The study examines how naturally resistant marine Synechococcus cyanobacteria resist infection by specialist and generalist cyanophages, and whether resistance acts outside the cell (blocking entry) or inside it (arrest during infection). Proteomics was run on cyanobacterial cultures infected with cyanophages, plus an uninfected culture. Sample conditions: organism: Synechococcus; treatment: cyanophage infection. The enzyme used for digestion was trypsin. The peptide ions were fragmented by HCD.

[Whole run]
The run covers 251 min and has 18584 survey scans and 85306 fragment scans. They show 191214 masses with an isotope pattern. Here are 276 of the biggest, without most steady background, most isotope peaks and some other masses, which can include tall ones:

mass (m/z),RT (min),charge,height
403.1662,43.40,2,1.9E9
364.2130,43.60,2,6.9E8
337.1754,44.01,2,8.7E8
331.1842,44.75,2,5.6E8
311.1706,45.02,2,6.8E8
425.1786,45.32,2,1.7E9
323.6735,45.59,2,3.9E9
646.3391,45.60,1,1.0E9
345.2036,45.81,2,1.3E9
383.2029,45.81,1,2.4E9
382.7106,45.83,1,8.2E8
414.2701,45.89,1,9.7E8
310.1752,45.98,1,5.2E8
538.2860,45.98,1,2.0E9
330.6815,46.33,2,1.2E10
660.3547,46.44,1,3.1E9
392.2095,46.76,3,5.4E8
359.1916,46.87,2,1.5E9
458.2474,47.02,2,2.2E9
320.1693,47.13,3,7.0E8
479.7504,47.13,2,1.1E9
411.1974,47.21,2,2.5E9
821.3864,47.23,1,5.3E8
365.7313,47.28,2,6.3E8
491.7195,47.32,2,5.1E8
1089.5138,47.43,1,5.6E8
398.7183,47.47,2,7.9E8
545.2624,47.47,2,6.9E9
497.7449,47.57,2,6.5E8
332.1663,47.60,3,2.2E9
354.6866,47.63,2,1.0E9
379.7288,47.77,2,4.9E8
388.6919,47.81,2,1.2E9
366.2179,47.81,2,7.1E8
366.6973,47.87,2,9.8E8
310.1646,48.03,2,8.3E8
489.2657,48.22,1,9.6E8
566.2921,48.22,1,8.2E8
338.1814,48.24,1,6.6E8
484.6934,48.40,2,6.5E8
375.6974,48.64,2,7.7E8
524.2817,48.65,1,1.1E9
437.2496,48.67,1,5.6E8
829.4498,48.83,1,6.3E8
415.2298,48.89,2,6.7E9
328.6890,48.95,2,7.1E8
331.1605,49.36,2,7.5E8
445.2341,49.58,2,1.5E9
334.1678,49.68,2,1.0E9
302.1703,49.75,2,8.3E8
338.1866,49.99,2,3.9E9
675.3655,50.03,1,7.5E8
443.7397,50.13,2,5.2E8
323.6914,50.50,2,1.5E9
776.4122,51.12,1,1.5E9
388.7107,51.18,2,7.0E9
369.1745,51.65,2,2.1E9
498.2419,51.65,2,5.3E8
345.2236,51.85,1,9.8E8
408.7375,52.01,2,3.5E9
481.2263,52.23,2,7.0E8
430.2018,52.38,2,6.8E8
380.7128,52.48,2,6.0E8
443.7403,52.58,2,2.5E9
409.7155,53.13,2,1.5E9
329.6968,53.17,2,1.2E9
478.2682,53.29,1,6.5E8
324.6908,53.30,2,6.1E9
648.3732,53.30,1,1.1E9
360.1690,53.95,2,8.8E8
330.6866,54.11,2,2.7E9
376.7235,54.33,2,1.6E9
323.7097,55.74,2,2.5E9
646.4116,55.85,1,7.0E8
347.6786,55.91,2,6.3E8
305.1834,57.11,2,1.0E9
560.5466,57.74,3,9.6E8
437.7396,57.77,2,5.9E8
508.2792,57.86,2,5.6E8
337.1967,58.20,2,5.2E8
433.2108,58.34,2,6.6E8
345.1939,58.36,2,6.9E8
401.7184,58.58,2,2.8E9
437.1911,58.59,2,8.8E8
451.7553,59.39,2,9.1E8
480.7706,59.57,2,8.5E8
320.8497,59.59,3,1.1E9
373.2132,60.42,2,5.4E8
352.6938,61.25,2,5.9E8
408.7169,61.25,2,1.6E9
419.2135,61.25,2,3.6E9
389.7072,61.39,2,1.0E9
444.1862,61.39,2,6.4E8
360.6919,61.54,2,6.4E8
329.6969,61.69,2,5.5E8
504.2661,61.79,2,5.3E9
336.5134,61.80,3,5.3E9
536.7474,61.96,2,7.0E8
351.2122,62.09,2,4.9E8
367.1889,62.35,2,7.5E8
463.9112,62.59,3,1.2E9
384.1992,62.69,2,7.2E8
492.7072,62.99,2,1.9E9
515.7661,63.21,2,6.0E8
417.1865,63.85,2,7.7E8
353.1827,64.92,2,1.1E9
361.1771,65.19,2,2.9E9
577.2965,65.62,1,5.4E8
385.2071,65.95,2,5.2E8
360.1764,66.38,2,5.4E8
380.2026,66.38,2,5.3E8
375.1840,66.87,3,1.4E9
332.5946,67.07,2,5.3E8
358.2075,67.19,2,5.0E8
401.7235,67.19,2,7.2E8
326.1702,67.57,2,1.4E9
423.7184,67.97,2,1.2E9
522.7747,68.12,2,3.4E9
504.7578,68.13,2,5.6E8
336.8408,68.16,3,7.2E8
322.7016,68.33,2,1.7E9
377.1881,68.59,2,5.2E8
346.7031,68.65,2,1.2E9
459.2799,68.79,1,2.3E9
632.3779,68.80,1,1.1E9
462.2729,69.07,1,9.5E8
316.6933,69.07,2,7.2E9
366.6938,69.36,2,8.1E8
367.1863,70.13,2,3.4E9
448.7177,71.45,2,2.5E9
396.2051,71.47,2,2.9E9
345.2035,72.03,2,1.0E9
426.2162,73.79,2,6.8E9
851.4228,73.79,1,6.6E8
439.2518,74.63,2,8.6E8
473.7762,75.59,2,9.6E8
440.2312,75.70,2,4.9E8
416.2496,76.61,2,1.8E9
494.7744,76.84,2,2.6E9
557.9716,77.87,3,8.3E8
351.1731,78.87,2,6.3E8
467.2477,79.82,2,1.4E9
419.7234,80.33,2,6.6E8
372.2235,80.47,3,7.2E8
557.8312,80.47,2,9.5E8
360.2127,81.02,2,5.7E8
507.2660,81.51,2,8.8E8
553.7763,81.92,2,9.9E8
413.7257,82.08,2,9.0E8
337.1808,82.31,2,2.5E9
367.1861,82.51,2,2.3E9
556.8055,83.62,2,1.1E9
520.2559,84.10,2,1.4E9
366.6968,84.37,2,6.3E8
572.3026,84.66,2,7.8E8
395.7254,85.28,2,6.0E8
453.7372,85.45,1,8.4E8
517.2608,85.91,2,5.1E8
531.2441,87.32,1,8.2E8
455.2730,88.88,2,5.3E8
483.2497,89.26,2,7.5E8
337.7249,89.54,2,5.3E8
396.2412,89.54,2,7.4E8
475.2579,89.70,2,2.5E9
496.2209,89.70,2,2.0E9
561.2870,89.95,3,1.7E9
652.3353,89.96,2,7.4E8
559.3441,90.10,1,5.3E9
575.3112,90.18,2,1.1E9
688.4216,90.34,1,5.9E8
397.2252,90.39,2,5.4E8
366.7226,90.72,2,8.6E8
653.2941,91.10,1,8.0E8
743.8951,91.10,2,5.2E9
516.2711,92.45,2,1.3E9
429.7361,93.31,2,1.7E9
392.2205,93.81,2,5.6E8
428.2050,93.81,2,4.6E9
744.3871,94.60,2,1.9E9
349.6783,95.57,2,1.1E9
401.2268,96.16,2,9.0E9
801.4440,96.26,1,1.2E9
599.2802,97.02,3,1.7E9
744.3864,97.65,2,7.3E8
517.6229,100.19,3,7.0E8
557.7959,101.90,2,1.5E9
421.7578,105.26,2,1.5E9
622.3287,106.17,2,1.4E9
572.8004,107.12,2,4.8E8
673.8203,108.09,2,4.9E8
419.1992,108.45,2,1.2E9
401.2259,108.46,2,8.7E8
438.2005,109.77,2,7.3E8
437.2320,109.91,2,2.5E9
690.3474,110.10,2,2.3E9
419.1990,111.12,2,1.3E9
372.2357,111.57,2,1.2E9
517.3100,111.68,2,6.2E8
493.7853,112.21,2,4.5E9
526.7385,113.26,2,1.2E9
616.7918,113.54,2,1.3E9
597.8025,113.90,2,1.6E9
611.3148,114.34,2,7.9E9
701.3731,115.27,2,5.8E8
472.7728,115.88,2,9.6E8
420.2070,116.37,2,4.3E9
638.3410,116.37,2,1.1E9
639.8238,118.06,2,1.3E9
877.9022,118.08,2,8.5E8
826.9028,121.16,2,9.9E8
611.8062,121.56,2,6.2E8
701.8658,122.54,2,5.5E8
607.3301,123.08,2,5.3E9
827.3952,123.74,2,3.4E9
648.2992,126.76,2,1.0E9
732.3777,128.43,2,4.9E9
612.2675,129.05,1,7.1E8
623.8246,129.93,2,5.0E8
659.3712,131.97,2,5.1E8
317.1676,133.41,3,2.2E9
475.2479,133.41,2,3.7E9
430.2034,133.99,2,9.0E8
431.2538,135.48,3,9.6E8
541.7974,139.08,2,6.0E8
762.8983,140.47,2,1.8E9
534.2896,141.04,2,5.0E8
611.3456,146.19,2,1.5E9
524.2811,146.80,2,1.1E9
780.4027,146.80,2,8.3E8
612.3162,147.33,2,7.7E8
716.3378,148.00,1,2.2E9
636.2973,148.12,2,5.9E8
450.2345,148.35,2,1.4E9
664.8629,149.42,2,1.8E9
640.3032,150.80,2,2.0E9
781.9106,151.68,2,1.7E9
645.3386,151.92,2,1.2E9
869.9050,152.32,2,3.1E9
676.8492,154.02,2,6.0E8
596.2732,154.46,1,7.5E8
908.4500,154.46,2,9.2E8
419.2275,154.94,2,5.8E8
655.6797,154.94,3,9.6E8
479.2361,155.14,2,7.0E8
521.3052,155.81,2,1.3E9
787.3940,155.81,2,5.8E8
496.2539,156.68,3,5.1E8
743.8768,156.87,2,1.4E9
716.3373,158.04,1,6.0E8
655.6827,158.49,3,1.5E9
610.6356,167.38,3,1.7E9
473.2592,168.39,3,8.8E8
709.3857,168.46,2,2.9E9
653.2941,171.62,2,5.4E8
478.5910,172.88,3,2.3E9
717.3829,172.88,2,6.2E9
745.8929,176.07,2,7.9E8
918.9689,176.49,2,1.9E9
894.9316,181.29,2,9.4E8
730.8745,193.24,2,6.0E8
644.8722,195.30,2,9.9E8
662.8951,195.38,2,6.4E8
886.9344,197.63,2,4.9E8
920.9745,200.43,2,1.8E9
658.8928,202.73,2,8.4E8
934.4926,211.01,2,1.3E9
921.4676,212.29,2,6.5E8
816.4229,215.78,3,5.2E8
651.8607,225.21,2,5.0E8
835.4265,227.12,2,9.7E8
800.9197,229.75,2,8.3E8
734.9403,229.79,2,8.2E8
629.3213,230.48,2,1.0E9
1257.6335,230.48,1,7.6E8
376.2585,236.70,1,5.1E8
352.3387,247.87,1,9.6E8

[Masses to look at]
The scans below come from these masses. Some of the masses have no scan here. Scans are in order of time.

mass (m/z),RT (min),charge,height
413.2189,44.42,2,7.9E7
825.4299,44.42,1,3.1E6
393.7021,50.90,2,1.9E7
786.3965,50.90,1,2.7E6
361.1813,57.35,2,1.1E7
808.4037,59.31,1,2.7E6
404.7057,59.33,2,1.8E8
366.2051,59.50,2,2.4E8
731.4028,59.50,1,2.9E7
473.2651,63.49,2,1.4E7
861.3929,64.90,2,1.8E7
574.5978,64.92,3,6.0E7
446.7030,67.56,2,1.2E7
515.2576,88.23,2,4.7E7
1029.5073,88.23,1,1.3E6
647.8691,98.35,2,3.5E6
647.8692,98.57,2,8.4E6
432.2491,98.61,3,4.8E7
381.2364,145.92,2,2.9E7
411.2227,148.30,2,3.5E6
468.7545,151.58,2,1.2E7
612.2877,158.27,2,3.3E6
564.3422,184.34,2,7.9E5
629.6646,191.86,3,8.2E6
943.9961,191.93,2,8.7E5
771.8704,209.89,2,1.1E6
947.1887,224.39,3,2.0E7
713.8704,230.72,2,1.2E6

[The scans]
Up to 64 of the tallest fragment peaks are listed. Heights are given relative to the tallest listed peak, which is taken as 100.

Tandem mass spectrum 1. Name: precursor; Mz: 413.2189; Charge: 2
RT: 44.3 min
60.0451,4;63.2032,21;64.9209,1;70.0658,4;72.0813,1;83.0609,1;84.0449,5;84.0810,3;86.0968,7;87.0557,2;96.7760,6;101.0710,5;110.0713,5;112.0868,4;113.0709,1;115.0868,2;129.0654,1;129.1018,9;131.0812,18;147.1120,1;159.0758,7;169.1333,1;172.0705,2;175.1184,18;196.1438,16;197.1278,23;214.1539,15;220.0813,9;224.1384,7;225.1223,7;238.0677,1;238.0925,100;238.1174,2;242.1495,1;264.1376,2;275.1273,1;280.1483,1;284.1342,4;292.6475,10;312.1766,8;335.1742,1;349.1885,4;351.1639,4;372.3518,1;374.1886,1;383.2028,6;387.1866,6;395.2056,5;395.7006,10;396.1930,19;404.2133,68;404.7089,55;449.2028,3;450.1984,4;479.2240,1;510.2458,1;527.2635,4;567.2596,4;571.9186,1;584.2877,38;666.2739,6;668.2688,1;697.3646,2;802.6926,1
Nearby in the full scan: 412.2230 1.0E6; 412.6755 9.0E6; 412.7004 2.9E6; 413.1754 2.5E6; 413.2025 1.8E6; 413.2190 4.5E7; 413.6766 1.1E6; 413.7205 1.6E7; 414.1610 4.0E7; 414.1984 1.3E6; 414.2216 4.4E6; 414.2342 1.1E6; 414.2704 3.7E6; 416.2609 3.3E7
Ion assignments: 175.1184 is y1 +R | 312.1766 is y2 +H | 527.2635 is y4 +NT | 264.1376 is y4²⁺ | 584.2877 is y5 +G | 292.6475 is y5²⁺ | 697.3646 is y6 +L | 349.1885 is y6²⁺ | 242.1495 is b2 +QL | 510.2458 is y4-NH3 | 567.2596 is y5-NH3 | 284.1342 is y5-NH3²⁺ | 224.1384 is b2-H2O | 225.1223 is b2-NH3 | 395.2056 is b4-H2O | 101.0710 is a1 | 214.1539 is a2 | 404.2133 is precursor-H2O²⁺ | 404.7089 is precursor-NH3²⁺ | 172.0705 is int. GN | 84.0449 is immonium Q-NH3 | 86.0968 is immonium L/I | 87.0557 is immonium N | 110.0713 is immonium H | 112.0868 is immonium R-NH3
Proposed peptide: QLGNTHR (prob. 95%)

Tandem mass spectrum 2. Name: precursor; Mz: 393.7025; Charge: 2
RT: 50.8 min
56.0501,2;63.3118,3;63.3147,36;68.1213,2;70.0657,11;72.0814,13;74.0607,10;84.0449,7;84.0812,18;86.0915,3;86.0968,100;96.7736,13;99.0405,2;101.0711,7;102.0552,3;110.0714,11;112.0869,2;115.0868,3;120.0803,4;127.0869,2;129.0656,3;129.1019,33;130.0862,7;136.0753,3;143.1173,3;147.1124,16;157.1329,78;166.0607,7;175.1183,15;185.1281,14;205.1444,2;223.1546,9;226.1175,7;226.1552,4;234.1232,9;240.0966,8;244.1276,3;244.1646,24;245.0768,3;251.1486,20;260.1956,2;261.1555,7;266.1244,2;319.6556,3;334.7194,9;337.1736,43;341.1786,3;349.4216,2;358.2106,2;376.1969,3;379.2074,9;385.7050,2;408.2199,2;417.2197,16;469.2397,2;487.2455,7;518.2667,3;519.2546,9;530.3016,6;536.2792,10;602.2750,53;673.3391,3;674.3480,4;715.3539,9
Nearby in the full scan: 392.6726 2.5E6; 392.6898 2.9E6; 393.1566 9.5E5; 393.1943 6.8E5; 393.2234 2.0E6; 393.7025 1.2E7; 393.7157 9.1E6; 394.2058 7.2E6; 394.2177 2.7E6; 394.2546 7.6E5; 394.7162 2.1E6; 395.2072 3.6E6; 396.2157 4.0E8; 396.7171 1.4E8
Ion assignments: 147.1124 is y1 +K | 244.1646 is y2 +P | 358.2106 is y3 +N | 487.2455 is y4 +E | 244.1276 is y4²⁺ | 602.2750 is y5 +D | 715.3539 is y6 +L | 185.1281 is b2 +AL | 129.1019 is y1-H2O | 130.0862 is y1-NH3 | 226.1552 is y2-H2O | 341.1786 is y3-NH3 | 469.2397 is y4-H2O | 157.1329 is a2 | 245.0768 is int. DE | 70.0657 is immonium P | 84.0449 is immonium E-H2O | 84.0812 is immonium K-NH3 | 86.0968 is immonium L/I | 102.0552 is immonium E
Proposed peptide: ALDENPK (prob. 99%)

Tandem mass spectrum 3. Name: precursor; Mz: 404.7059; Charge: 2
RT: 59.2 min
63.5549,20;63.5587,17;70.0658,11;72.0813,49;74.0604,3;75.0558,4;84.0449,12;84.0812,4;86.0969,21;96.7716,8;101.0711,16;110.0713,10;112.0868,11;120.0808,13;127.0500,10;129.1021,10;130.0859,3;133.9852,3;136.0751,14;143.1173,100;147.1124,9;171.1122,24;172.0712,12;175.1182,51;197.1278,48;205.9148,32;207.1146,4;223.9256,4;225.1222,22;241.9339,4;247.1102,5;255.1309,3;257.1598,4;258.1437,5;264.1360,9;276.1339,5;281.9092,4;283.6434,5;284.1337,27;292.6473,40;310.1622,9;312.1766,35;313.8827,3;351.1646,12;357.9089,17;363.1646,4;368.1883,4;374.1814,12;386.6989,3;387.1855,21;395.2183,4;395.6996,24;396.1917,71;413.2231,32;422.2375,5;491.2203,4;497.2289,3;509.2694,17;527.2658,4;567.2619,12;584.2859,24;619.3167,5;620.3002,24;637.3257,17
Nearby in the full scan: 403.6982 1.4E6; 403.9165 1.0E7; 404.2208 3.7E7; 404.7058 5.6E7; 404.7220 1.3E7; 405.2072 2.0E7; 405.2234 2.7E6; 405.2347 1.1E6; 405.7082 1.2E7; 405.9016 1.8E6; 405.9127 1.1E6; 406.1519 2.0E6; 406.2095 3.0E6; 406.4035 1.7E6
Against scan 1, this peptide measures about 17.03 Da lighter. Shared peaks include that scan's y1, y2, y4, y4²⁺, y5 and y5²⁺. Moved by the same mass: scan 1's b2 to 225.1222.
Ion assignments: 175.1182 is y1 +R | 312.1766 is y2 +H | 413.2231 is y3 +T | 527.2658 is y4 +N | 264.1360 is y4²⁺ | 584.2859 is y5 +G | 292.6473 is y5²⁺ | 225.1222 is b2 +[Gln->pyro-Glu]-QL | 497.2289 is b5 +GNT | 255.1309 is y4-H2O²⁺ | 567.2619 is y5-NH3 | 283.6434 is y5-H2O²⁺ | 284.1337 is y5-NH3²⁺ | 207.1146 is b2-H2O | 84.0449 is a1 | 197.1278 is a2 | 395.6996 is precursor-H2O²⁺ | 143.1173 is int. LG-CO | 171.1122 is int. LG | 172.0712 is int. GN | 74.0604 is immonium T | 86.0969 is immonium L/I | 101.0711 is immonium Q | 110.0713 is immonium H | 112.0868 is immonium R-NH3
Proposed peptide: [Gln->pyro-Glu]-QLGNTHR (prob. 99%)

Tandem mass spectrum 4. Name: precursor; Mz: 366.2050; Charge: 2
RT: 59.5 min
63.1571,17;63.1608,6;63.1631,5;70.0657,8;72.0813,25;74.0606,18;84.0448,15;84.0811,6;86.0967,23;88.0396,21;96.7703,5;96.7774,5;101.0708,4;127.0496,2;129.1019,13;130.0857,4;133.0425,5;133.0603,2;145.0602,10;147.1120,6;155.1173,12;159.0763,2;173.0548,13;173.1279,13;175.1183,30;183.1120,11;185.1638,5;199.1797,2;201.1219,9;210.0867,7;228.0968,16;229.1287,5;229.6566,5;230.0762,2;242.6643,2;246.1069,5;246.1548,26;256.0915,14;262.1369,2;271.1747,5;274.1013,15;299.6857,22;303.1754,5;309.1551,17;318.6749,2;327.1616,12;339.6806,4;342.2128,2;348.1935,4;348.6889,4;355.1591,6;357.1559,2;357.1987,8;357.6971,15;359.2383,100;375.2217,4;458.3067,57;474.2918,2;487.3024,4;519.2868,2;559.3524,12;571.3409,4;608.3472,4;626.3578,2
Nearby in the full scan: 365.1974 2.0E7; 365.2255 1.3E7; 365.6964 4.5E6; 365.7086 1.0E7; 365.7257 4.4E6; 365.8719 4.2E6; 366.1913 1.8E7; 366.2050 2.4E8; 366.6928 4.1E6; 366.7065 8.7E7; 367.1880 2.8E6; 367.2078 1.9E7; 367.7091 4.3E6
Ion assignments: 175.1183 is y1 +R | 246.1548 is y2 +A | 359.2383 is y3 +I | 458.3067 is y4 +V | 229.6566 is y4²⁺ | 559.3524 is y5 +T | 173.0548 is b2 +DG | 274.1013 is b3 +T | 229.1287 is y2-NH3 | 342.2128 is y3-NH3 | 271.1747 is y5-H2O²⁺ | 299.6857 is y6-H2O²⁺ | 256.0915 is b3-H2O | 355.1591 is b4-H2O | 88.0396 is a1 | 145.0602 is a2 | 246.1069 is a3 | 357.1987 is precursor-H2O²⁺ | 159.0763 is int. GT | 173.1279 is int. TV-CO | 183.1120 is int. TV-H2O | 201.1219 is int. TV | 72.0813 is immonium V | 74.0606 is immonium T | 86.0967 is immonium L/I
Proposed peptide: DGTVIAR (prob. 90%)

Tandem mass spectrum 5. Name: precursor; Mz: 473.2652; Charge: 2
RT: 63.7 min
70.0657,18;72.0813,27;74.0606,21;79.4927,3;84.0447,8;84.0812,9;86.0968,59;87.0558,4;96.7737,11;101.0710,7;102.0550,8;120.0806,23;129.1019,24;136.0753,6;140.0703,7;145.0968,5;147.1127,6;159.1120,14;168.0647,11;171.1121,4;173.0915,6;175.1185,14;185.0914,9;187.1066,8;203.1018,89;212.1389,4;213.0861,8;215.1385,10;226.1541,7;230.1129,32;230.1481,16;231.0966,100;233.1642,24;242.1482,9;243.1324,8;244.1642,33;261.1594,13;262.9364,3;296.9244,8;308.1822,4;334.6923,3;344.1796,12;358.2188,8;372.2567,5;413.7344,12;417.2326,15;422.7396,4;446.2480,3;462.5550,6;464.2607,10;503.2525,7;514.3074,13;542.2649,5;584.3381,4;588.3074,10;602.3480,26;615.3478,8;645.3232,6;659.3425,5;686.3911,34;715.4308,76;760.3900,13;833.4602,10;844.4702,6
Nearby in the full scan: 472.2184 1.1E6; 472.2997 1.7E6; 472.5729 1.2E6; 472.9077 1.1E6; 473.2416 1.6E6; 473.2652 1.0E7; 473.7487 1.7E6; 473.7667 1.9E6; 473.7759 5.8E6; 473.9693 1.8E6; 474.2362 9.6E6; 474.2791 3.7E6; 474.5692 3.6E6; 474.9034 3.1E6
Ion assignments: 147.1127 is y1 +K | 244.1642 is y2 +P | 372.2567 is y3 +K | 602.3480 is y5 +ET | 715.4308 is y6 +L | 358.2188 is y6²⁺ | 844.4702 is y7 +E | 422.7396 is y7²⁺ | 231.0966 is b2 +TE | 344.1796 is b3 +L | 129.1019 is y1-H2O | 226.1541 is y2-H2O | 584.3381 is y5-H2O | 413.7344 is y7-H2O²⁺ | 213.0861 is b2-H2O | 74.0606 is a1 | 203.1018 is a2 | 464.2607 is precursor-H2O²⁺ | 212.1389 is int. TK-H2O | 215.1385 is int. EL-CO | 230.1481 is int. TK | 243.1324 is int. EL | 70.0657 is immonium P | 84.0447 is immonium E-H2O | 84.0812 is immonium K-NH3 | 86.0968 is immonium L/I | 102.0550 is immonium E
Proposed peptide: TELETKPK (prob. 99%)

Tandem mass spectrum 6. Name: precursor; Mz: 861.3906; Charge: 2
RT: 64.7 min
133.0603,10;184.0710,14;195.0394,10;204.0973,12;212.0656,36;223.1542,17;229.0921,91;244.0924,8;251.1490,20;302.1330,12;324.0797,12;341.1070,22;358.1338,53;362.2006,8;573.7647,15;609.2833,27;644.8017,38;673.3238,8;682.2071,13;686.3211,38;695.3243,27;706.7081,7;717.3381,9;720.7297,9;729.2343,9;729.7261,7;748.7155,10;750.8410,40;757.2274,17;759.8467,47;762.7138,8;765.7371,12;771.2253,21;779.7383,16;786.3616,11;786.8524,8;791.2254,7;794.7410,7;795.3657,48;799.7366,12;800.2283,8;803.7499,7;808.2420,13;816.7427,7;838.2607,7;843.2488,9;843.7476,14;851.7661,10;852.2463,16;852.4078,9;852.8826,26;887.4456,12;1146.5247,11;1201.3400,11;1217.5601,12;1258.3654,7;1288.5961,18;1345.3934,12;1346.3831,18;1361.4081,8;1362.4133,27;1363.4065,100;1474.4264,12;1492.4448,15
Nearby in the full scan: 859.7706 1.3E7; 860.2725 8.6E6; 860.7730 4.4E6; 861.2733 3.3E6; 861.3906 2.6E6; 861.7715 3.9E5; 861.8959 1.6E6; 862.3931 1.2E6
Ion assignments: 133.0603 is y1 +N | 204.0973 is y2 +A | 251.1490 is b2 +HI | 717.3381 is b6 | 887.4456 is b8 +GL | 1146.5247 is b11 +SGD | 573.7647 is b11²⁺ | 1217.5601 is b12 +A | 609.2833 is b12²⁺ | 1288.5961 is b13 +A | 644.8017 is b13²⁺ | 695.3243 is b14²⁺ +T | 759.8467 is b15²⁺ +E | 795.3657 is b16²⁺ +A | 686.3211 is b14-H2O²⁺ | 750.8410 is b15-H2O²⁺ | 786.3616 is b16-H2O²⁺ | 786.8524 is b16-NH3²⁺ | 223.1542 is a2 | 852.8826 is precursor-NH3²⁺ | 244.0924 is int. GDA | 302.1330 is int. ATE
Proposed peptide: HIQSNHGLSGDAATEAN (prob. 99%)

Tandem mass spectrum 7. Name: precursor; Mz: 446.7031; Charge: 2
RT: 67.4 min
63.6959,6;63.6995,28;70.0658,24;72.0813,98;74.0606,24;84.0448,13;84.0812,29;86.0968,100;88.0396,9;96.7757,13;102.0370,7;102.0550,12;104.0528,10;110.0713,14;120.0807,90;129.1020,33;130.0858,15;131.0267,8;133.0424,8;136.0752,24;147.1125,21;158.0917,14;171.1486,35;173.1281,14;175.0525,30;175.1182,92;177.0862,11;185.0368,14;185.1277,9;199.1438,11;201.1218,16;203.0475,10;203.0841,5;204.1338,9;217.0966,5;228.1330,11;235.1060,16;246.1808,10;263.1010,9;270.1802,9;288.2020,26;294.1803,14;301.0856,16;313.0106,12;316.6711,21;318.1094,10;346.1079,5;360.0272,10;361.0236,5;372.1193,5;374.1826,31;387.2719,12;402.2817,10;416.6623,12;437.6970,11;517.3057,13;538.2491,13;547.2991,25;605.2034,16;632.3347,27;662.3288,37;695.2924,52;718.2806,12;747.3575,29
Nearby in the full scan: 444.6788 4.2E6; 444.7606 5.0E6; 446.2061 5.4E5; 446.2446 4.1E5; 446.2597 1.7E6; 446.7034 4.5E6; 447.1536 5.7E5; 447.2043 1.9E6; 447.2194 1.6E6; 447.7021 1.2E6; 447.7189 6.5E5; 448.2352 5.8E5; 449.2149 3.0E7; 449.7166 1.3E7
Ion assignments: 175.1182 is y1 +R | 387.2719 is y3 +LV | 547.2991 is y4 +C[Carbamidomethyl] | 662.3288 is y5 +D | 346.1079 is b3 +[Acetyl]-MGD | 718.2806 is b6 +C[Carbamidomethyl]LV | 158.0917 is y1-NH3 | 203.0841 is a2 | 318.1094 is a3 | 437.6970 is precursor-H2O²⁺ | 72.0813 is immonium V | 86.0968 is immonium L/I | 88.0396 is immonium D | 104.0528 is immonium M | 133.0424 is immonium C(cam)
Proposed peptide: [Acetyl]-MGDC[Carbamidomethyl]LVR (prob. 90%)

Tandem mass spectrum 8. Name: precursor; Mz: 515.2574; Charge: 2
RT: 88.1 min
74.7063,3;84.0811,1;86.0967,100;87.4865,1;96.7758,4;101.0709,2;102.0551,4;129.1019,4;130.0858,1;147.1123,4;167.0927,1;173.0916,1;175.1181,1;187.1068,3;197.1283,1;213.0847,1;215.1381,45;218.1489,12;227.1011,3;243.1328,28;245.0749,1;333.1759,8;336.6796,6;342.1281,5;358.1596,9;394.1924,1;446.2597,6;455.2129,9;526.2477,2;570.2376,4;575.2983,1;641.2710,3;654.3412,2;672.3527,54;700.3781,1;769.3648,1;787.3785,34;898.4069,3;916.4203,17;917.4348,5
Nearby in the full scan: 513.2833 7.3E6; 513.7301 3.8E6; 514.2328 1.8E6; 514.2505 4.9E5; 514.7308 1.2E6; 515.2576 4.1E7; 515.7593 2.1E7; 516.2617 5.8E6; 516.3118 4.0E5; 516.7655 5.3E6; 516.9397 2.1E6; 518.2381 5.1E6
Ion assignments: 147.1123 is y1 +K | 218.1489 is y2 +A | 333.1759 is y3 +D | 446.2597 is y4 +I | 575.2983 is y5 +E | 672.3527 is y6 +P | 336.6796 is y6²⁺ | 787.3785 is y7 +D | 394.1924 is y7²⁺ | 916.4203 is y8 +E | 243.1328 is b2 +IE | 358.1596 is b3 +D | 455.2129 is b4 +P | 129.1019 is y1-H2O | 130.0858 is y1-NH3 | 654.3412 is y6-H2O | 769.3648 is y7-H2O | 898.4069 is y8-H2O | 215.1381 is a2 | 213.0847 is int. DP | 227.1011 is int. PE | 245.0749 is int. ED | 342.1281 is int. EDP | 526.2477 is int. PEIDA | 84.0811 is immonium K-NH3 | 86.0967 is immonium L/I | 102.0551 is immonium E
Proposed peptide: IEDPEIDAK (prob. 99%)

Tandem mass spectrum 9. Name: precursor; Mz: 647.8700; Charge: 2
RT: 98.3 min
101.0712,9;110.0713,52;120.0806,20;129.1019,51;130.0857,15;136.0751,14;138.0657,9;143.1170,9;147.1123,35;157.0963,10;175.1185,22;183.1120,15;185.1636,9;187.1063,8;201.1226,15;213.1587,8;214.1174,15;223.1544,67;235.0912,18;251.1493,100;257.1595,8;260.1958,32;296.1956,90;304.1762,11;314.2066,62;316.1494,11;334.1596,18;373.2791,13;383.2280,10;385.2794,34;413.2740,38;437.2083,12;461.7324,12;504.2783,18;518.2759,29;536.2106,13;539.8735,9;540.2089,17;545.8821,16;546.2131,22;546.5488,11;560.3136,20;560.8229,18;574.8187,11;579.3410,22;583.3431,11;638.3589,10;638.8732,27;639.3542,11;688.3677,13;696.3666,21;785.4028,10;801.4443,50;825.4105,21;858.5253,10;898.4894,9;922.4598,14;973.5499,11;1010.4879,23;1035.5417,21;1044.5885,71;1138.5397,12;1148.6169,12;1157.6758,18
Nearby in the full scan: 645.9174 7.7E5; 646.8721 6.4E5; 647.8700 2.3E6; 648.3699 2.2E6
Ion assignments: 147.1123 is y1 +K | 260.1958 is y2 +L | 373.2791 is y3 +I | 858.5253 is y7 | 973.5499 is y8 +D | 1044.5885 is y9 +A | 1157.6758 is y10 +L | 579.3410 is y10²⁺ | 251.1493 is b2 +HL | 437.2083 is b4 +AD | 922.4598 is b8 | 461.7324 is b8²⁺ | 1035.5417 is b9 +I | 518.2759 is b9²⁺ | 1148.6169 is b10 +L | 574.8187 is b10²⁺ | 129.1019 is y1-H2O | 130.0857 is y1-NH3 | 304.1762 is b3-H2O | 223.1544 is a2 | 639.3542 is precursor-NH3²⁺ | 110.0713 is immonium H
Proposed peptide: HLADKEVEILK (prob. 99%)

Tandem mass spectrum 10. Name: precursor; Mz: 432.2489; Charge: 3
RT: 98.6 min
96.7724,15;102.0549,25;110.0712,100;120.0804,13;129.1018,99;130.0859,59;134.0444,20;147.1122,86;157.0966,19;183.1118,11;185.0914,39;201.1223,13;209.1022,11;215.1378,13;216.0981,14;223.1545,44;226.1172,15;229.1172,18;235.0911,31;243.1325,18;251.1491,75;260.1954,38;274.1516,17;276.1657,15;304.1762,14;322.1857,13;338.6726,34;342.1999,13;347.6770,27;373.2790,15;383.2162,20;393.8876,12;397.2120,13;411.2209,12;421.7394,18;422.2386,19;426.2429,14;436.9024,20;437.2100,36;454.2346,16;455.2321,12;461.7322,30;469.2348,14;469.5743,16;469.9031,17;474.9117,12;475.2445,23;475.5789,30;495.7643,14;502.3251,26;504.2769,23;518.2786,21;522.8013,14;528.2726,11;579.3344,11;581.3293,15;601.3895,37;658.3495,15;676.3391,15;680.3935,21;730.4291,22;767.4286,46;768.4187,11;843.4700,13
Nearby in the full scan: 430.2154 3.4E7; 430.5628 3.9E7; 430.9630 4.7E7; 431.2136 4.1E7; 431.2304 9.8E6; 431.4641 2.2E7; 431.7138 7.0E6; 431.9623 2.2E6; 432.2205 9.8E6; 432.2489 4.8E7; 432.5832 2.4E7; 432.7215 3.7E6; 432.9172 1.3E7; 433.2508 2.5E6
Same neutral mass as scan 9, in a different charge state and at about the same time. Recurring here: that scan's b2, b4, b8²⁺, b9²⁺, y1, y2, y3 and y10²⁺.
Ion assignments: 147.1122 is y1 +K | 260.1954 is y2 +L | 373.2790 is y3 +I | 502.3251 is y4 +E | 601.3895 is y5 +V | 730.4291 is y6 +E | 522.8013 is y9²⁺ +ADK | 579.3344 is y10²⁺ +L | 251.1491 is b2 +HL | 322.1857 is b3 +A | 437.2100 is b4 +D | 347.6770 is b6²⁺ +KE | 397.2120 is b7²⁺ +V | 461.7322 is b8²⁺ +E | 518.2786 is b9²⁺ +I | 129.1018 is y1-H2O | 130.0859 is y1-NH3 | 304.1762 is b3-H2O | 274.1516 is b5-H2O²⁺ | 676.3391 is b6-H2O | 338.6726 is b6-H2O²⁺ | 223.1545 is a2 | 426.2429 is precursor-H2O³⁺ | 201.1223 is int. EV-CO | 215.1378 is int. EI-CO | 229.1172 is int. EV | 243.1325 is int. EI | 342.1999 is int. VEI | 102.0549 is immonium E | 110.0712 is immonium H
Proposed peptide: HLADKEVEILK (prob. 99%)

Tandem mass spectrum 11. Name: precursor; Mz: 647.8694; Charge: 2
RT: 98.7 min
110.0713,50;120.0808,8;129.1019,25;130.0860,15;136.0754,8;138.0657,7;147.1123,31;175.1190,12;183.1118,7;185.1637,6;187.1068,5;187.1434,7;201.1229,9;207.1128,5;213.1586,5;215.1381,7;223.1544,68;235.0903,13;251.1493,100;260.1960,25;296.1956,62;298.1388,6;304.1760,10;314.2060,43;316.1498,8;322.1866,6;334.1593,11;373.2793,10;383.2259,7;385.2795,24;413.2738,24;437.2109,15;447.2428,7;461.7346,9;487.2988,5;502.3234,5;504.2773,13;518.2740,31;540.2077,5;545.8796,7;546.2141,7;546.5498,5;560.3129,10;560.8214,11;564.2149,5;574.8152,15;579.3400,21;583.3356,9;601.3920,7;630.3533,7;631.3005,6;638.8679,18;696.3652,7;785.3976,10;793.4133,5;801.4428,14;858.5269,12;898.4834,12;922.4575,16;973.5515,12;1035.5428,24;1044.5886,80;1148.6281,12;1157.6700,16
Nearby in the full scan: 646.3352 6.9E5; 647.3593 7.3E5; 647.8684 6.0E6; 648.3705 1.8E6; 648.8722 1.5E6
Same neutral mass as scan 10, at another charge and at about the same time. Shared peaks include that scan's b8²⁺, b9²⁺, y1, y2, y3, y4, y5 and y10²⁺.
Ion assignments: 147.1123 is y1 +K | 260.1960 is y2 +L | 373.2793 is y3 +I | 502.3234 is y4 +E | 601.3920 is y5 +V | 858.5269 is y7 +KE | 973.5515 is y8 +D | 1044.5886 is y9 +A | 1157.6700 is y10 +L | 579.3400 is y10²⁺ | 251.1493 is b2 +HL | 322.1866 is b3 +A | 437.2109 is b4 +D | 793.4133 is b7 +KEV | 922.4575 is b8 +E | 461.7346 is b8²⁺ | 1035.5428 is b9 +I | 518.2740 is b9²⁺ | 1148.6281 is b10 +L | 574.8152 is b10²⁺ | 129.1019 is y1-H2O | 130.0860 is y1-NH3 | 304.1760 is b3-H2O | 223.1544 is a2 | 638.8679 is precursor-H2O²⁺ | 110.0713 is immonium H
Proposed peptide: HLADKEVEILK (prob. 99%)

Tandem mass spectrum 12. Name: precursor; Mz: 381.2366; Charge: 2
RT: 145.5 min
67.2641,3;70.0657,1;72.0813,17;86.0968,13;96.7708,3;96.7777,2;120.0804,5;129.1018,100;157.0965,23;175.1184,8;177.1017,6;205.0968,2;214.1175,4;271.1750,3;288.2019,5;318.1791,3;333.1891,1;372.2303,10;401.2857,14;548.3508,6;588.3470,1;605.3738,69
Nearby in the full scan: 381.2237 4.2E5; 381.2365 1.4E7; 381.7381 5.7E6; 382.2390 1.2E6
Ion assignments: 175.1184 is y1 +R | 288.2019 is y2 +L | 401.2857 is y3 +I | 548.3508 is y4 +F | 605.3738 is y5 +G | 157.0965 is b2 +GV | 214.1175 is b3 +G | 271.1750 is y2-NH3 | 588.3470 is y5-NH3 | 129.1018 is a2 | 372.2303 is precursor-H2O²⁺ | 177.1017 is int. GF-CO | 205.0968 is int. GF | 318.1791 is int. GFI | 72.0813 is immonium V | 86.0968 is immonium L/I | 120.0804 is immonium F
Proposed peptide: GVGFILR (prob. 99%)

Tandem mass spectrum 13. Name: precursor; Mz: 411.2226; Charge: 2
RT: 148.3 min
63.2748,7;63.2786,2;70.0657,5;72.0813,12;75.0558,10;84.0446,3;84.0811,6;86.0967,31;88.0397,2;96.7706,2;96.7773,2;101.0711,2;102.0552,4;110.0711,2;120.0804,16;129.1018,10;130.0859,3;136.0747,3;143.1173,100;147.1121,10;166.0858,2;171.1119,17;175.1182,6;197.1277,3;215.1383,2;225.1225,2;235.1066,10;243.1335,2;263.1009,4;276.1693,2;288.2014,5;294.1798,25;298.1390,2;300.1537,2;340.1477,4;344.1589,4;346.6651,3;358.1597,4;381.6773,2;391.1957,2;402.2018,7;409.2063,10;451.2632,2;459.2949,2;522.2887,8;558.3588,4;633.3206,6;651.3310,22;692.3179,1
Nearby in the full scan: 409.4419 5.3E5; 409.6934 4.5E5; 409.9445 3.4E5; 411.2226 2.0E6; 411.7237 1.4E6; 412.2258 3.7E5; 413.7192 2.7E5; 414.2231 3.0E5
Ion assignments: 147.1121 is y1 +K | 294.1798 is y2 +F | 409.2063 is y3 +N[Deamidated] | 522.2887 is y4 +L | 651.3310 is y5 +E | 171.1119 is b2 +GI | 300.1537 is b3 +E | 129.1018 is y1-H2O | 130.0859 is y1-NH3 | 276.1693 is y2-H2O | 391.1957 is y3-H2O | 633.3206 is y5-H2O | 143.1173 is a2 | 215.1383 is int. IE-CO | 225.1225 is int. IE-H2O | 235.1066 is int. N[Deamidated]F-CO | 243.1335 is int. IE | 263.1009 is int. N[Deamidated]F | 340.1477 is int. ELN[Deamidated]-H2O | 358.1597 is int. ELN[Deamidated] | 84.0446 is immonium E-H2O | 84.0811 is immonium K-NH3 | 86.0967 is immonium L/I | 102.0552 is immonium E | 120.0804 is immonium F
Proposed peptide: GIELN[Deamidated]FK (prob. 99%)

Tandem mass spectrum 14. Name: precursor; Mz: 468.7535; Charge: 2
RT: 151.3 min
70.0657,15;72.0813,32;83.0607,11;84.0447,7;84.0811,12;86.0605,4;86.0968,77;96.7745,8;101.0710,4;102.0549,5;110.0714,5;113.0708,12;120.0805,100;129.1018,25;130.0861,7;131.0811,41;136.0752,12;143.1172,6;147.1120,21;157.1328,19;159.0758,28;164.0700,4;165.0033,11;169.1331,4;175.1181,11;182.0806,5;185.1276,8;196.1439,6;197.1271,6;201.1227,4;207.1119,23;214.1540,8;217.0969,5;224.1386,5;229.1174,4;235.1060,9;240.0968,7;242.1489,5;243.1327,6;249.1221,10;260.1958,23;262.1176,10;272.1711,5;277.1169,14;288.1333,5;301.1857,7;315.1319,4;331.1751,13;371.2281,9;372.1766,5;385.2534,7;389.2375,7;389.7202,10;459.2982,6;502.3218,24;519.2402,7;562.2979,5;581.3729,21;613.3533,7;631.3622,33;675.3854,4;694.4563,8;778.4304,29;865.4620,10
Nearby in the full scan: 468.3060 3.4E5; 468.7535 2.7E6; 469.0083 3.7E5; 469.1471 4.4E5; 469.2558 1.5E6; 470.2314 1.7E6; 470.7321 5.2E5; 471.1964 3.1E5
Ion assignments: 147.1120 is y1 +K | 260.1958 is y2 +L | 389.2375 is y3 +E | 502.3218 is y4 +I | 631.3622 is y5 +E | 778.4304 is y6 +F | 389.7202 is y6²⁺ | 865.4620 is y7 +S | 159.0758 is b2 +AS | 129.1018 is y1-H2O | 130.0861 is y1-NH3 | 371.2281 is y3-H2O | 613.3533 is y5-H2O | 288.1333 is b3-H2O | 131.0811 is a2 | 207.1119 is int. SF-CO | 217.0969 is int. SF-H2O | 235.1060 is int. SF | 243.1327 is int. EI | 249.1221 is int. FE-CO | 277.1169 is int. FE | 372.1766 is int. EIE | 519.2402 is int. FEIE | 84.0447 is immonium E-H2O | 84.0811 is immonium K-NH3 | 86.0968 is immonium L/I | 102.0549 is immonium E | 120.0805 is immonium F
Proposed peptide: ASFEIELK (prob. 99%)

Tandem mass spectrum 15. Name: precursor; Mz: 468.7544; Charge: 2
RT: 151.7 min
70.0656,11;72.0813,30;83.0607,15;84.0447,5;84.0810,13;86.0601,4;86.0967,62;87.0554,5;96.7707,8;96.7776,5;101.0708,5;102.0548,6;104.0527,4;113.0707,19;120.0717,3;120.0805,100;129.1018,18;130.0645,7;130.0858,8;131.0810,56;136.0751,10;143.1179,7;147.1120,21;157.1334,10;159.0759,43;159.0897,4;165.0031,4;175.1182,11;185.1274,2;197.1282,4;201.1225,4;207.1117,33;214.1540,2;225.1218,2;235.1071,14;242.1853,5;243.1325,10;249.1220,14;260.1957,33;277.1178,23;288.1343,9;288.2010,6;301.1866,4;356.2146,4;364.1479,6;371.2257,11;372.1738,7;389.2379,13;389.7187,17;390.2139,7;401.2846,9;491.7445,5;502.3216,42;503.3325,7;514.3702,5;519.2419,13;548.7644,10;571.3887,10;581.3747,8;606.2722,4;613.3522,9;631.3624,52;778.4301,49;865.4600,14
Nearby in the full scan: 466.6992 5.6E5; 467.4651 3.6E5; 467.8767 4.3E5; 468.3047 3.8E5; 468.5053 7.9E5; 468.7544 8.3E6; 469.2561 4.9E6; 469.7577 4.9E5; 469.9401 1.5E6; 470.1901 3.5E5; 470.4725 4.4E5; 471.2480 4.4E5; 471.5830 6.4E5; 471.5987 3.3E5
The same precursor as scan 14 and at about the same time. The peaks in common include that scan's y1, y2, y3, y4, y5, y6, y6²⁺ and y7.
Ion assignments: 147.1120 is y1 +K | 260.1957 is y2 +L | 389.2379 is y3 +E | 502.3216 is y4 +I | 631.3624 is y5 +E | 778.4301 is y6 +F | 389.7187 is y6²⁺ | 865.4600 is y7 +S | 159.0759 is b2 +AS | 129.1018 is y1-H2O | 130.0858 is y1-NH3 | 242.1853 is y2-H2O | 371.2257 is y3-H2O | 613.3522 is y5-H2O | 288.1343 is b3-H2O | 131.0810 is a2 | 207.1117 is int. SF-CO | 225.1218 is int. EI-H2O | 235.1071 is int. SF | 243.1325 is int. EI | 249.1220 is int. FE-CO | 277.1178 is int. FE | 356.2146 is int. IEL | 364.1479 is int. SFE | 372.1738 is int. EIE | 519.2419 is int. FEIE | 84.0447 is immonium E-H2O | 84.0810 is immonium K-NH3 | 86.0967 is immonium L/I | 102.0548 is immonium E | 120.0805 is immonium F
Proposed peptide: ASFEIELK (prob. 99%)

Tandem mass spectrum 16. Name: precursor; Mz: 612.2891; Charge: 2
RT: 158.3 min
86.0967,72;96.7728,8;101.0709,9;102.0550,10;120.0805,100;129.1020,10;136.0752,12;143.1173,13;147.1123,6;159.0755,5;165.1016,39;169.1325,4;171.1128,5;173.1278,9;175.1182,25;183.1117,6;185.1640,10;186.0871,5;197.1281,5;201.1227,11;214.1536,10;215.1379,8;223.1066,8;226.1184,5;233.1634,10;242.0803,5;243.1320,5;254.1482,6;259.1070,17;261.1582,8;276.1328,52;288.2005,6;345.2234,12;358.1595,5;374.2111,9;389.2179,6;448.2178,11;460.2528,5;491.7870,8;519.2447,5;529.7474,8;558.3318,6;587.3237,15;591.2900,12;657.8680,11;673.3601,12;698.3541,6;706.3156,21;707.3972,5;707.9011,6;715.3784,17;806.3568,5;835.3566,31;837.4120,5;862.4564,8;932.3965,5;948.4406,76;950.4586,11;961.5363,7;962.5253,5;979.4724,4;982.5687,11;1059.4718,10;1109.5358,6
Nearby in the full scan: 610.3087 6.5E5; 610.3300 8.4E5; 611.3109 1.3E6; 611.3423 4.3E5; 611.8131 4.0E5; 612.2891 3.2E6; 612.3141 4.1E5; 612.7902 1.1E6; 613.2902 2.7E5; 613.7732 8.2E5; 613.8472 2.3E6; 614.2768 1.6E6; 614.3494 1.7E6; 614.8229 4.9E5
Ion assignments: 175.1182 is y1 +R | 345.2234 is y3 +VA | 460.2528 is y4 +D | 591.2900 is y5 +M | 706.3156 is y6 +D | 835.3566 is y7 +E | 948.4406 is y8 +L | 276.1328 is b2 +FQ | 389.2179 is b3 +L | 1059.4718 is y9-NH3 | 529.7474 is y9-H2O²⁺ | 259.1070 is b2-NH3 | 143.1173 is int. VA-CO | 171.1128 is int. VA | 215.1379 is int. LE-CO | 243.1320 is int. LE | 358.1595 is int. LED | 86.0967 is immonium L/I | 101.0709 is immonium Q | 102.0550 is immonium E | 120.0805 is immonium F
Proposed peptide: FQLEDMDVAR (prob. 99%)

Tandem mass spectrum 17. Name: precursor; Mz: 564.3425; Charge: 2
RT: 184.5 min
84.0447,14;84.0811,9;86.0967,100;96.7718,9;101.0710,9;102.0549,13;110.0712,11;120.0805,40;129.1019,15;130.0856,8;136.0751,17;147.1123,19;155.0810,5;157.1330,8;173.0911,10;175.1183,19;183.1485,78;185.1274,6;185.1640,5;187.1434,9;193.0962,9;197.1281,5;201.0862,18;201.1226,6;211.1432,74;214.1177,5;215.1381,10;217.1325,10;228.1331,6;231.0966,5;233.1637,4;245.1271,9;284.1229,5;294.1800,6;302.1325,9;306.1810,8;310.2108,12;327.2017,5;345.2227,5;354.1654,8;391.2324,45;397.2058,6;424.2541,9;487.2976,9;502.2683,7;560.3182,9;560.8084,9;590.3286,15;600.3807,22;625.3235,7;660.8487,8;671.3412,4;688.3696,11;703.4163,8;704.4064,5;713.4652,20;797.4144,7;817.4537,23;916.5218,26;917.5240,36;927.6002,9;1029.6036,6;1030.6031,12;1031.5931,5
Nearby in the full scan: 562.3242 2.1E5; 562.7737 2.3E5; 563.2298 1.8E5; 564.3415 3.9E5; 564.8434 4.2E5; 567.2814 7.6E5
Ion assignments: 175.1183 is y1 +R | 487.2976 is y4 +QLA | 600.3807 is y5 +L | 713.4652 is y6 +L | 927.6002 is y8 +TL | 201.0862 is b2 +AE | 302.1325 is b3 +T | 284.1229 is b3-H2O | 397.2058 is b4-H2O | 173.0911 is a2 | 84.0447 is immonium E-H2O | 86.0967 is immonium L/I | 101.0710 is immonium Q | 102.0549 is immonium E
Proposed peptide: AETLLLQLAR (prob. 99%)

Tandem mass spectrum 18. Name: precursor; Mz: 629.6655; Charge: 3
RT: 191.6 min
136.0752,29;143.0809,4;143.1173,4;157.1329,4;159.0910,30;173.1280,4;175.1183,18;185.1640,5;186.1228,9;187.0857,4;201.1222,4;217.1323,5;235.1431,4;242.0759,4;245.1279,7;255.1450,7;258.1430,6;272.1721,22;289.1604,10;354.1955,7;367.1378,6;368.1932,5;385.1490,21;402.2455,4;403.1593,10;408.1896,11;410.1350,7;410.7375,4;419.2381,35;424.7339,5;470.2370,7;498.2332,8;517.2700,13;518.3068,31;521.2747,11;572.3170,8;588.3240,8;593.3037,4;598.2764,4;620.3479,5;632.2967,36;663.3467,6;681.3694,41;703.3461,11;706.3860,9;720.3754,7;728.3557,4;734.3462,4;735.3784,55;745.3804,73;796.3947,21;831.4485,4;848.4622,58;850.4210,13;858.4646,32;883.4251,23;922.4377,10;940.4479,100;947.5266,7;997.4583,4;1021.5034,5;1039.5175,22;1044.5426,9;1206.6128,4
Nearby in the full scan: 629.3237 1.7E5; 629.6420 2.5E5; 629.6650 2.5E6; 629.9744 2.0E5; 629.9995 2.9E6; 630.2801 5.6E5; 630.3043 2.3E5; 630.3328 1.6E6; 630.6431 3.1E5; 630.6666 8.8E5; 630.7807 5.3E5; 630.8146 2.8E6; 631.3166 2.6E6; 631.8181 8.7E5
Ion assignments: 175.1183 is y1 +R | 272.1721 is y2 +P | 419.2381 is y3 +F | 518.3068 is y4 +V | 681.3694 is y5 +Y | 796.3947 is y6 +D | 883.4251 is y7 +S | 940.4479 is y8 +G | 1039.5175 is y9 +V | 143.0809 is b2 +AA | 572.3170 is b6 | 735.3784 is b7 +Y | 368.1932 is b7²⁺ | 848.4622 is b8 +L | 424.7339 is b8²⁺ | 947.5266 is b9 +V | 1206.6128 is b12 +GSD | 255.1450 is y2-NH3 | 922.4377 is y8-H2O | 1021.5034 is y9-H2O | 186.1228 is int. GK | 217.1323 is int. PF-CO | 245.1279 is int. PF | 408.1896 is int. PFY | 521.2747 is int. PFYL | 136.0752 is immonium Y
Proposed peptide: AAGKPFYLVGSDYVFPR (prob. 99%)

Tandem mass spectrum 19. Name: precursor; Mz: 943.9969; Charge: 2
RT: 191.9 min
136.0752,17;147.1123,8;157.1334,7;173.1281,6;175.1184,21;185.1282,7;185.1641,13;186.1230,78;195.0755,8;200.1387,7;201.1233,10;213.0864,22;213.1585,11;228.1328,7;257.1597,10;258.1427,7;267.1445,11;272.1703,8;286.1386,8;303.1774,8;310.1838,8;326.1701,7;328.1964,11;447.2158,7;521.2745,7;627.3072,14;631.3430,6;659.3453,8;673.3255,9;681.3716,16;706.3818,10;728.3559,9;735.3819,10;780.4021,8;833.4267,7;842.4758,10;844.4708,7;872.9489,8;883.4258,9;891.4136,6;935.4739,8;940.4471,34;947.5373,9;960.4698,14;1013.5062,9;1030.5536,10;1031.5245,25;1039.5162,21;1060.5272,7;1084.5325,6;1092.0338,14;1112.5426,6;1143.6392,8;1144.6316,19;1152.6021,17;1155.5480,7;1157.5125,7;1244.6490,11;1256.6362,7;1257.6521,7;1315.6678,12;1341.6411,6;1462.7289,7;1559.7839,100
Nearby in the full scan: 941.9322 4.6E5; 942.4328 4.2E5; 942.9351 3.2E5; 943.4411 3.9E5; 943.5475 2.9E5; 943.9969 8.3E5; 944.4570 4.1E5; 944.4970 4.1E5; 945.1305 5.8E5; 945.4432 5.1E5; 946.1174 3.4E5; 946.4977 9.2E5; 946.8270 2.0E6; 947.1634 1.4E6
The same neutral mass as scan 18, in a different charge state and at about the same time. Recurring here: scan 18's b7, b9, y1, y2, y5, y7, y8 and y9.
Ion assignments: 175.1184 is y1 +R | 272.1703 is y2 +P | 681.3716 is y5 +YVF | 883.4258 is y7 +SD | 940.4471 is y8 +G | 1039.5162 is y9 +V | 1152.6021 is y10 +L | 1315.6678 is y11 +Y | 1462.7289 is y12 +F | 1559.7839 is y13 +P | 780.4021 is y13²⁺ | 872.9489 is y15²⁺ +GK | 328.1964 is b4 | 735.3819 is b7 +PFY | 947.5373 is b9 +LV | 310.1838 is b4-H2O | 935.4739 is precursor-NH3²⁺ | 257.1597 is int. AGK | 521.2745 is int. PFYL | 136.0752 is immonium Y
Proposed peptide: AAGKPFYLVGSDYVFPR (prob. 99%)

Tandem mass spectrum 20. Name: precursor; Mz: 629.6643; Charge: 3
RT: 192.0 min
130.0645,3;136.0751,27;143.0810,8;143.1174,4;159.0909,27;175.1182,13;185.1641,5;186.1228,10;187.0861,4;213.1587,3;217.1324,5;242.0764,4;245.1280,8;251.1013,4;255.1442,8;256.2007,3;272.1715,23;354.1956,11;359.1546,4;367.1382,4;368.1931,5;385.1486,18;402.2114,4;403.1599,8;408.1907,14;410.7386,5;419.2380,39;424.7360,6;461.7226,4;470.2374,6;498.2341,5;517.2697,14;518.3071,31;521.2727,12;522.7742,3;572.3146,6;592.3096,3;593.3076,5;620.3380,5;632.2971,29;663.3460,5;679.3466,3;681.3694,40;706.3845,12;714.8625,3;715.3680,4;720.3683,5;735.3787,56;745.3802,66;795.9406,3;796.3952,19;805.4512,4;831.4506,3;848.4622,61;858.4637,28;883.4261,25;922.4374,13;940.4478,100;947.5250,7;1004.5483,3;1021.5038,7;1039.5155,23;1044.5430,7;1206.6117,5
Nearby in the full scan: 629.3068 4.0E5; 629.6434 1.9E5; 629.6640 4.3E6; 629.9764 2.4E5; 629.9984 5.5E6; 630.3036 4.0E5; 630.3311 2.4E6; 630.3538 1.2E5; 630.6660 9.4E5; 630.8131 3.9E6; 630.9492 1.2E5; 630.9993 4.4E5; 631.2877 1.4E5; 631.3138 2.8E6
Same precursor as scan 18 and at about the same time. Recurring here: scan 18's y2, y3, y4, y5, y6, y7, y8 and y9.
Ion assignments: 175.1182 is y1 +R | 272.1715 is y2 +P | 419.2380 is y3 +F | 518.3071 is y4 +V | 681.3694 is y5 +Y | 796.3952 is y6 +D | 883.4261 is y7 +S | 940.4478 is y8 +G | 1039.5155 is y9 +V | 143.0810 is b2 +AA | 572.3146 is b6 | 735.3787 is b7 +Y | 368.1931 is b7²⁺ | 848.4622 is b8 +L | 424.7360 is b8²⁺ | 947.5250 is b9 +V | 1004.5483 is b10 +G | 1206.6117 is b12 +SD | 255.1442 is y2-NH3 | 402.2114 is y3-NH3 | 922.4374 is y8-H2O | 461.7226 is y8-H2O²⁺ | 1021.5038 is y9-H2O | 185.1641 is int. LV-CO | 186.1228 is int. GK | 213.1587 is int. LV | 217.1324 is int. PF-CO | 245.1280 is int. PF | 359.1546 is int. VGSD | 408.1907 is int. PFY | 521.2727 is int. PFYL | 620.3380 is int. PFYLV | 136.0751 is immonium Y
Proposed peptide: AAGKPFYLVGSDYVFPR (prob. 99%)

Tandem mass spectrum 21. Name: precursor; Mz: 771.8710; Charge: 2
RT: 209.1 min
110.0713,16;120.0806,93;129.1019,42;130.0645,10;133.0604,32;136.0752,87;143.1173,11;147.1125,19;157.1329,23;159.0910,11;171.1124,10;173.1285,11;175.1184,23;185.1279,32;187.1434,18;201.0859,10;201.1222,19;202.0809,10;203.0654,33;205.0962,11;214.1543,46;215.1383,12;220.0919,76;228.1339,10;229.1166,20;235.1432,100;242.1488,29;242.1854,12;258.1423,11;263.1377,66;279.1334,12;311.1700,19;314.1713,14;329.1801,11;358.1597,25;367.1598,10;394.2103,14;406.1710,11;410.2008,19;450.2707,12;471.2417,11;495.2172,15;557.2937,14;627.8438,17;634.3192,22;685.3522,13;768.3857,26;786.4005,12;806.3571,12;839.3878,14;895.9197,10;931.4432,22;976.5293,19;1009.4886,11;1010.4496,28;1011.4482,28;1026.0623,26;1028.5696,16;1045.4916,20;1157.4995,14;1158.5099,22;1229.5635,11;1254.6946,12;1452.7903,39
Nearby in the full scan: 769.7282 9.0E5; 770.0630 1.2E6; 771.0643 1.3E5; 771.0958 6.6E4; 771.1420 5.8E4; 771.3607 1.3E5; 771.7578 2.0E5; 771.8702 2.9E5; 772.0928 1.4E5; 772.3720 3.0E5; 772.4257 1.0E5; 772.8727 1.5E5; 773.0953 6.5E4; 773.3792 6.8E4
Ion assignments: 175.1184 is y1 +R | 806.3571 is y6 | 1010.4496 is y8 +GF | 185.1279 is b2 +LA | 314.1713 is b3 +E | 157.1329 is a2 | 120.0806 is immonium F | 159.0910 is immonium W | 1011.4482 is y8 isotope
Proposed peptide: LAEAFGFC[Carbamidomethyl]WGVER selected as M+1 (prob. 65%)

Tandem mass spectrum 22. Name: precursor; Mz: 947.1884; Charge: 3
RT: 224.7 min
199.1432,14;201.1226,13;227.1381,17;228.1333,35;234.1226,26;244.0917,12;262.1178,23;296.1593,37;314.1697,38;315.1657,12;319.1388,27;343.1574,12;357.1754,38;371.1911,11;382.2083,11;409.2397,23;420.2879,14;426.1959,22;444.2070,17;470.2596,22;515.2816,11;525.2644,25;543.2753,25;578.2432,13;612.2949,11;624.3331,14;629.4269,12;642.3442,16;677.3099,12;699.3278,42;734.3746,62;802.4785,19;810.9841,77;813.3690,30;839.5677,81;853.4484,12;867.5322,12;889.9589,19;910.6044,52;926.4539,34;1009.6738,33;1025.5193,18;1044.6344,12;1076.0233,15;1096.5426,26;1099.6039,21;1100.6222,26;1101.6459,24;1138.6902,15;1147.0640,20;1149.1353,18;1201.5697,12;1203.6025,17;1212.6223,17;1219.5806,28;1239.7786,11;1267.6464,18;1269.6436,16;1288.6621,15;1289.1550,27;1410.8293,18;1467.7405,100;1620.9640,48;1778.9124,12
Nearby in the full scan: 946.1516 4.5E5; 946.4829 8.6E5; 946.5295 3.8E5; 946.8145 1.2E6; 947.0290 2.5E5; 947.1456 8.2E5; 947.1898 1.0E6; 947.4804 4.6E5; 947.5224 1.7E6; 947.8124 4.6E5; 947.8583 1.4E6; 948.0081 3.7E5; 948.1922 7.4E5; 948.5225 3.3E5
Ion assignments: 629.4269 is y5 | 839.5677 is y7 +PI | 420.2879 is y7²⁺ | 910.6044 is y8 +A | 1009.6738 is y9 +V | 1410.8293 is y13 | 1620.9640 is y15 +PL | 810.9841 is y15²⁺ | 867.5322 is y16²⁺ +L | 1099.6039 is y20²⁺ | 1149.1353 is y21²⁺ +V | 201.1226 is b2 +SL | 315.1657 is b4 +GG | 444.2070 is b5 +E | 543.2753 is b6 +V | 642.3442 is b7 +V | 1219.5806 is b12 | 802.4785 is y15-NH3²⁺ | 426.1959 is b5-H2O | 525.2644 is b6-H2O | 624.3331 is b7-H2O | 1201.5697 is b12-H2O | 515.2816 is a6 | 228.1333 is int. LGG | 244.0917 is int. GGE | 343.1574 is int. GGEV | 357.1754 is int. LGGE | 382.2083 is int. PLGN | 612.2949 is int. PLGNTE
Proposed peptide: SLGGEVVGEDYLPLGNTEVAPIIAK[Carbamidomethyl]IK (prob. 65%); SLGGEVVGEDYLPLGNTEVAPIIAKIK[Carbamidomethyl] (prob. 5%)

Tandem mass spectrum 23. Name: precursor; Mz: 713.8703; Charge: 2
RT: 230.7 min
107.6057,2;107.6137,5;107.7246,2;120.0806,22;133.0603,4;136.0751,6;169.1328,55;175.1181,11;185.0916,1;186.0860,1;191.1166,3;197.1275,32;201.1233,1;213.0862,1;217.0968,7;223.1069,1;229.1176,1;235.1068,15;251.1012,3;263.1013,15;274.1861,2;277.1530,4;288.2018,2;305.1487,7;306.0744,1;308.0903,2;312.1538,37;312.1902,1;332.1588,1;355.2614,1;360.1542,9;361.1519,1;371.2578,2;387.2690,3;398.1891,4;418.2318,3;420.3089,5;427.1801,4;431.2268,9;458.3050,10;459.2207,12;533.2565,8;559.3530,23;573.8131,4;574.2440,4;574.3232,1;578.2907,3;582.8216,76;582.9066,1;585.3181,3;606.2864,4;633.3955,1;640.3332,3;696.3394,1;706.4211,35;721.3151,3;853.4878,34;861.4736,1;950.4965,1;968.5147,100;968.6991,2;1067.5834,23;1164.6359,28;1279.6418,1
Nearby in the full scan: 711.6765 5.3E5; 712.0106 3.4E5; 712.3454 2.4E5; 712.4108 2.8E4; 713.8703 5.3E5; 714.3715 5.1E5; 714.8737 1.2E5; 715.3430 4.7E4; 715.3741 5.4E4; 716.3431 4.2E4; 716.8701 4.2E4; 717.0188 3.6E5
Ion assignments: 175.1181 is y1 +R | 274.1861 is y2 +V | 387.2690 is y3 +L | 458.3050 is y4 +A | 559.3530 is y5 +T | 706.4211 is y6 +F | 853.4878 is y7 +F | 968.5147 is y8 +D | 1067.5834 is y9 +V | 1164.6359 is y10 +P | 582.8216 is y10²⁺ | 640.3332 is y11²⁺ +D | 263.1013 is b2 +FD | 360.1542 is b3 +P | 459.2207 is b4 +V | 574.2440 is b5 +D | 721.3151 is b6 +F | 950.4965 is y8-H2O | 573.8131 is y10-H2O²⁺ | 235.1068 is a2 | 332.1588 is a3 | 431.2268 is a4 | 169.1328 is int. PV-CO | 185.0916 is int. DP-CO | 197.1275 is int. PV | 213.0862 is int. DP | 312.1538 is int. DPV | 427.1801 is int. DPVD | 606.2864 is int. PVDFF | 120.0806 is immonium F
Proposed peptide: FDPVDFFTALVR (prob. 99%)

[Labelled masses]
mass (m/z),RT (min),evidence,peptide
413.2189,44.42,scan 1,QLGNTHR
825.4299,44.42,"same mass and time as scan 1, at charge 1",QLGNTHR
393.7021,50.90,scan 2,ALDENPK
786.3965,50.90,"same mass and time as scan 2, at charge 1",ALDENPK
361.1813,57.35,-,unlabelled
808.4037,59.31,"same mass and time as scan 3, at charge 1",[Gln->pyro-Glu]-QLGNTHR
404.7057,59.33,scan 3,[Gln->pyro-Glu]-QLGNTHR
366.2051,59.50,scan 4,DGTVIAR
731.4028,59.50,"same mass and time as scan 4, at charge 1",DGTVIAR
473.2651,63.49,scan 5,TELETKPK
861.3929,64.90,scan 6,HIQSNHGLSGDAATEAN
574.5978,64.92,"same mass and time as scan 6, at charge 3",HIQSNHGLSGDAATEAN
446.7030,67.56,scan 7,[Acetyl]-MGDC[Carbamidomethyl]LVR
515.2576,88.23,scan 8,IEDPEIDAK
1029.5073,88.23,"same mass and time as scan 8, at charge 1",IEDPEIDAK
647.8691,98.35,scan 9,HLADKEVEILK
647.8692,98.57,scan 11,HLADKEVEILK
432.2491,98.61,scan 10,HLADKEVEILK
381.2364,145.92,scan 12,GVGFILR
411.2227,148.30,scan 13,GIELN[Deamidated]FK
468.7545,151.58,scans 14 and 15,ASFEIELK
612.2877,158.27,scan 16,FQLEDMDVAR
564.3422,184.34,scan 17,AETLLLQLAR
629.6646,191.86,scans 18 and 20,AAGKPFYLVGSDYVFPR
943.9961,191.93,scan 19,AAGKPFYLVGSDYVFPR
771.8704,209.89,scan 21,LAEAFGFC[Carbamidomethyl]WGVER selected as M+1 (uncertain)
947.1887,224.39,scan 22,SLGGEVVGEDYLPLGNTEVAPIIAK[Carbamidomethyl]IK (uncertain)
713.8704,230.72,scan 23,FDPVDFFTALVR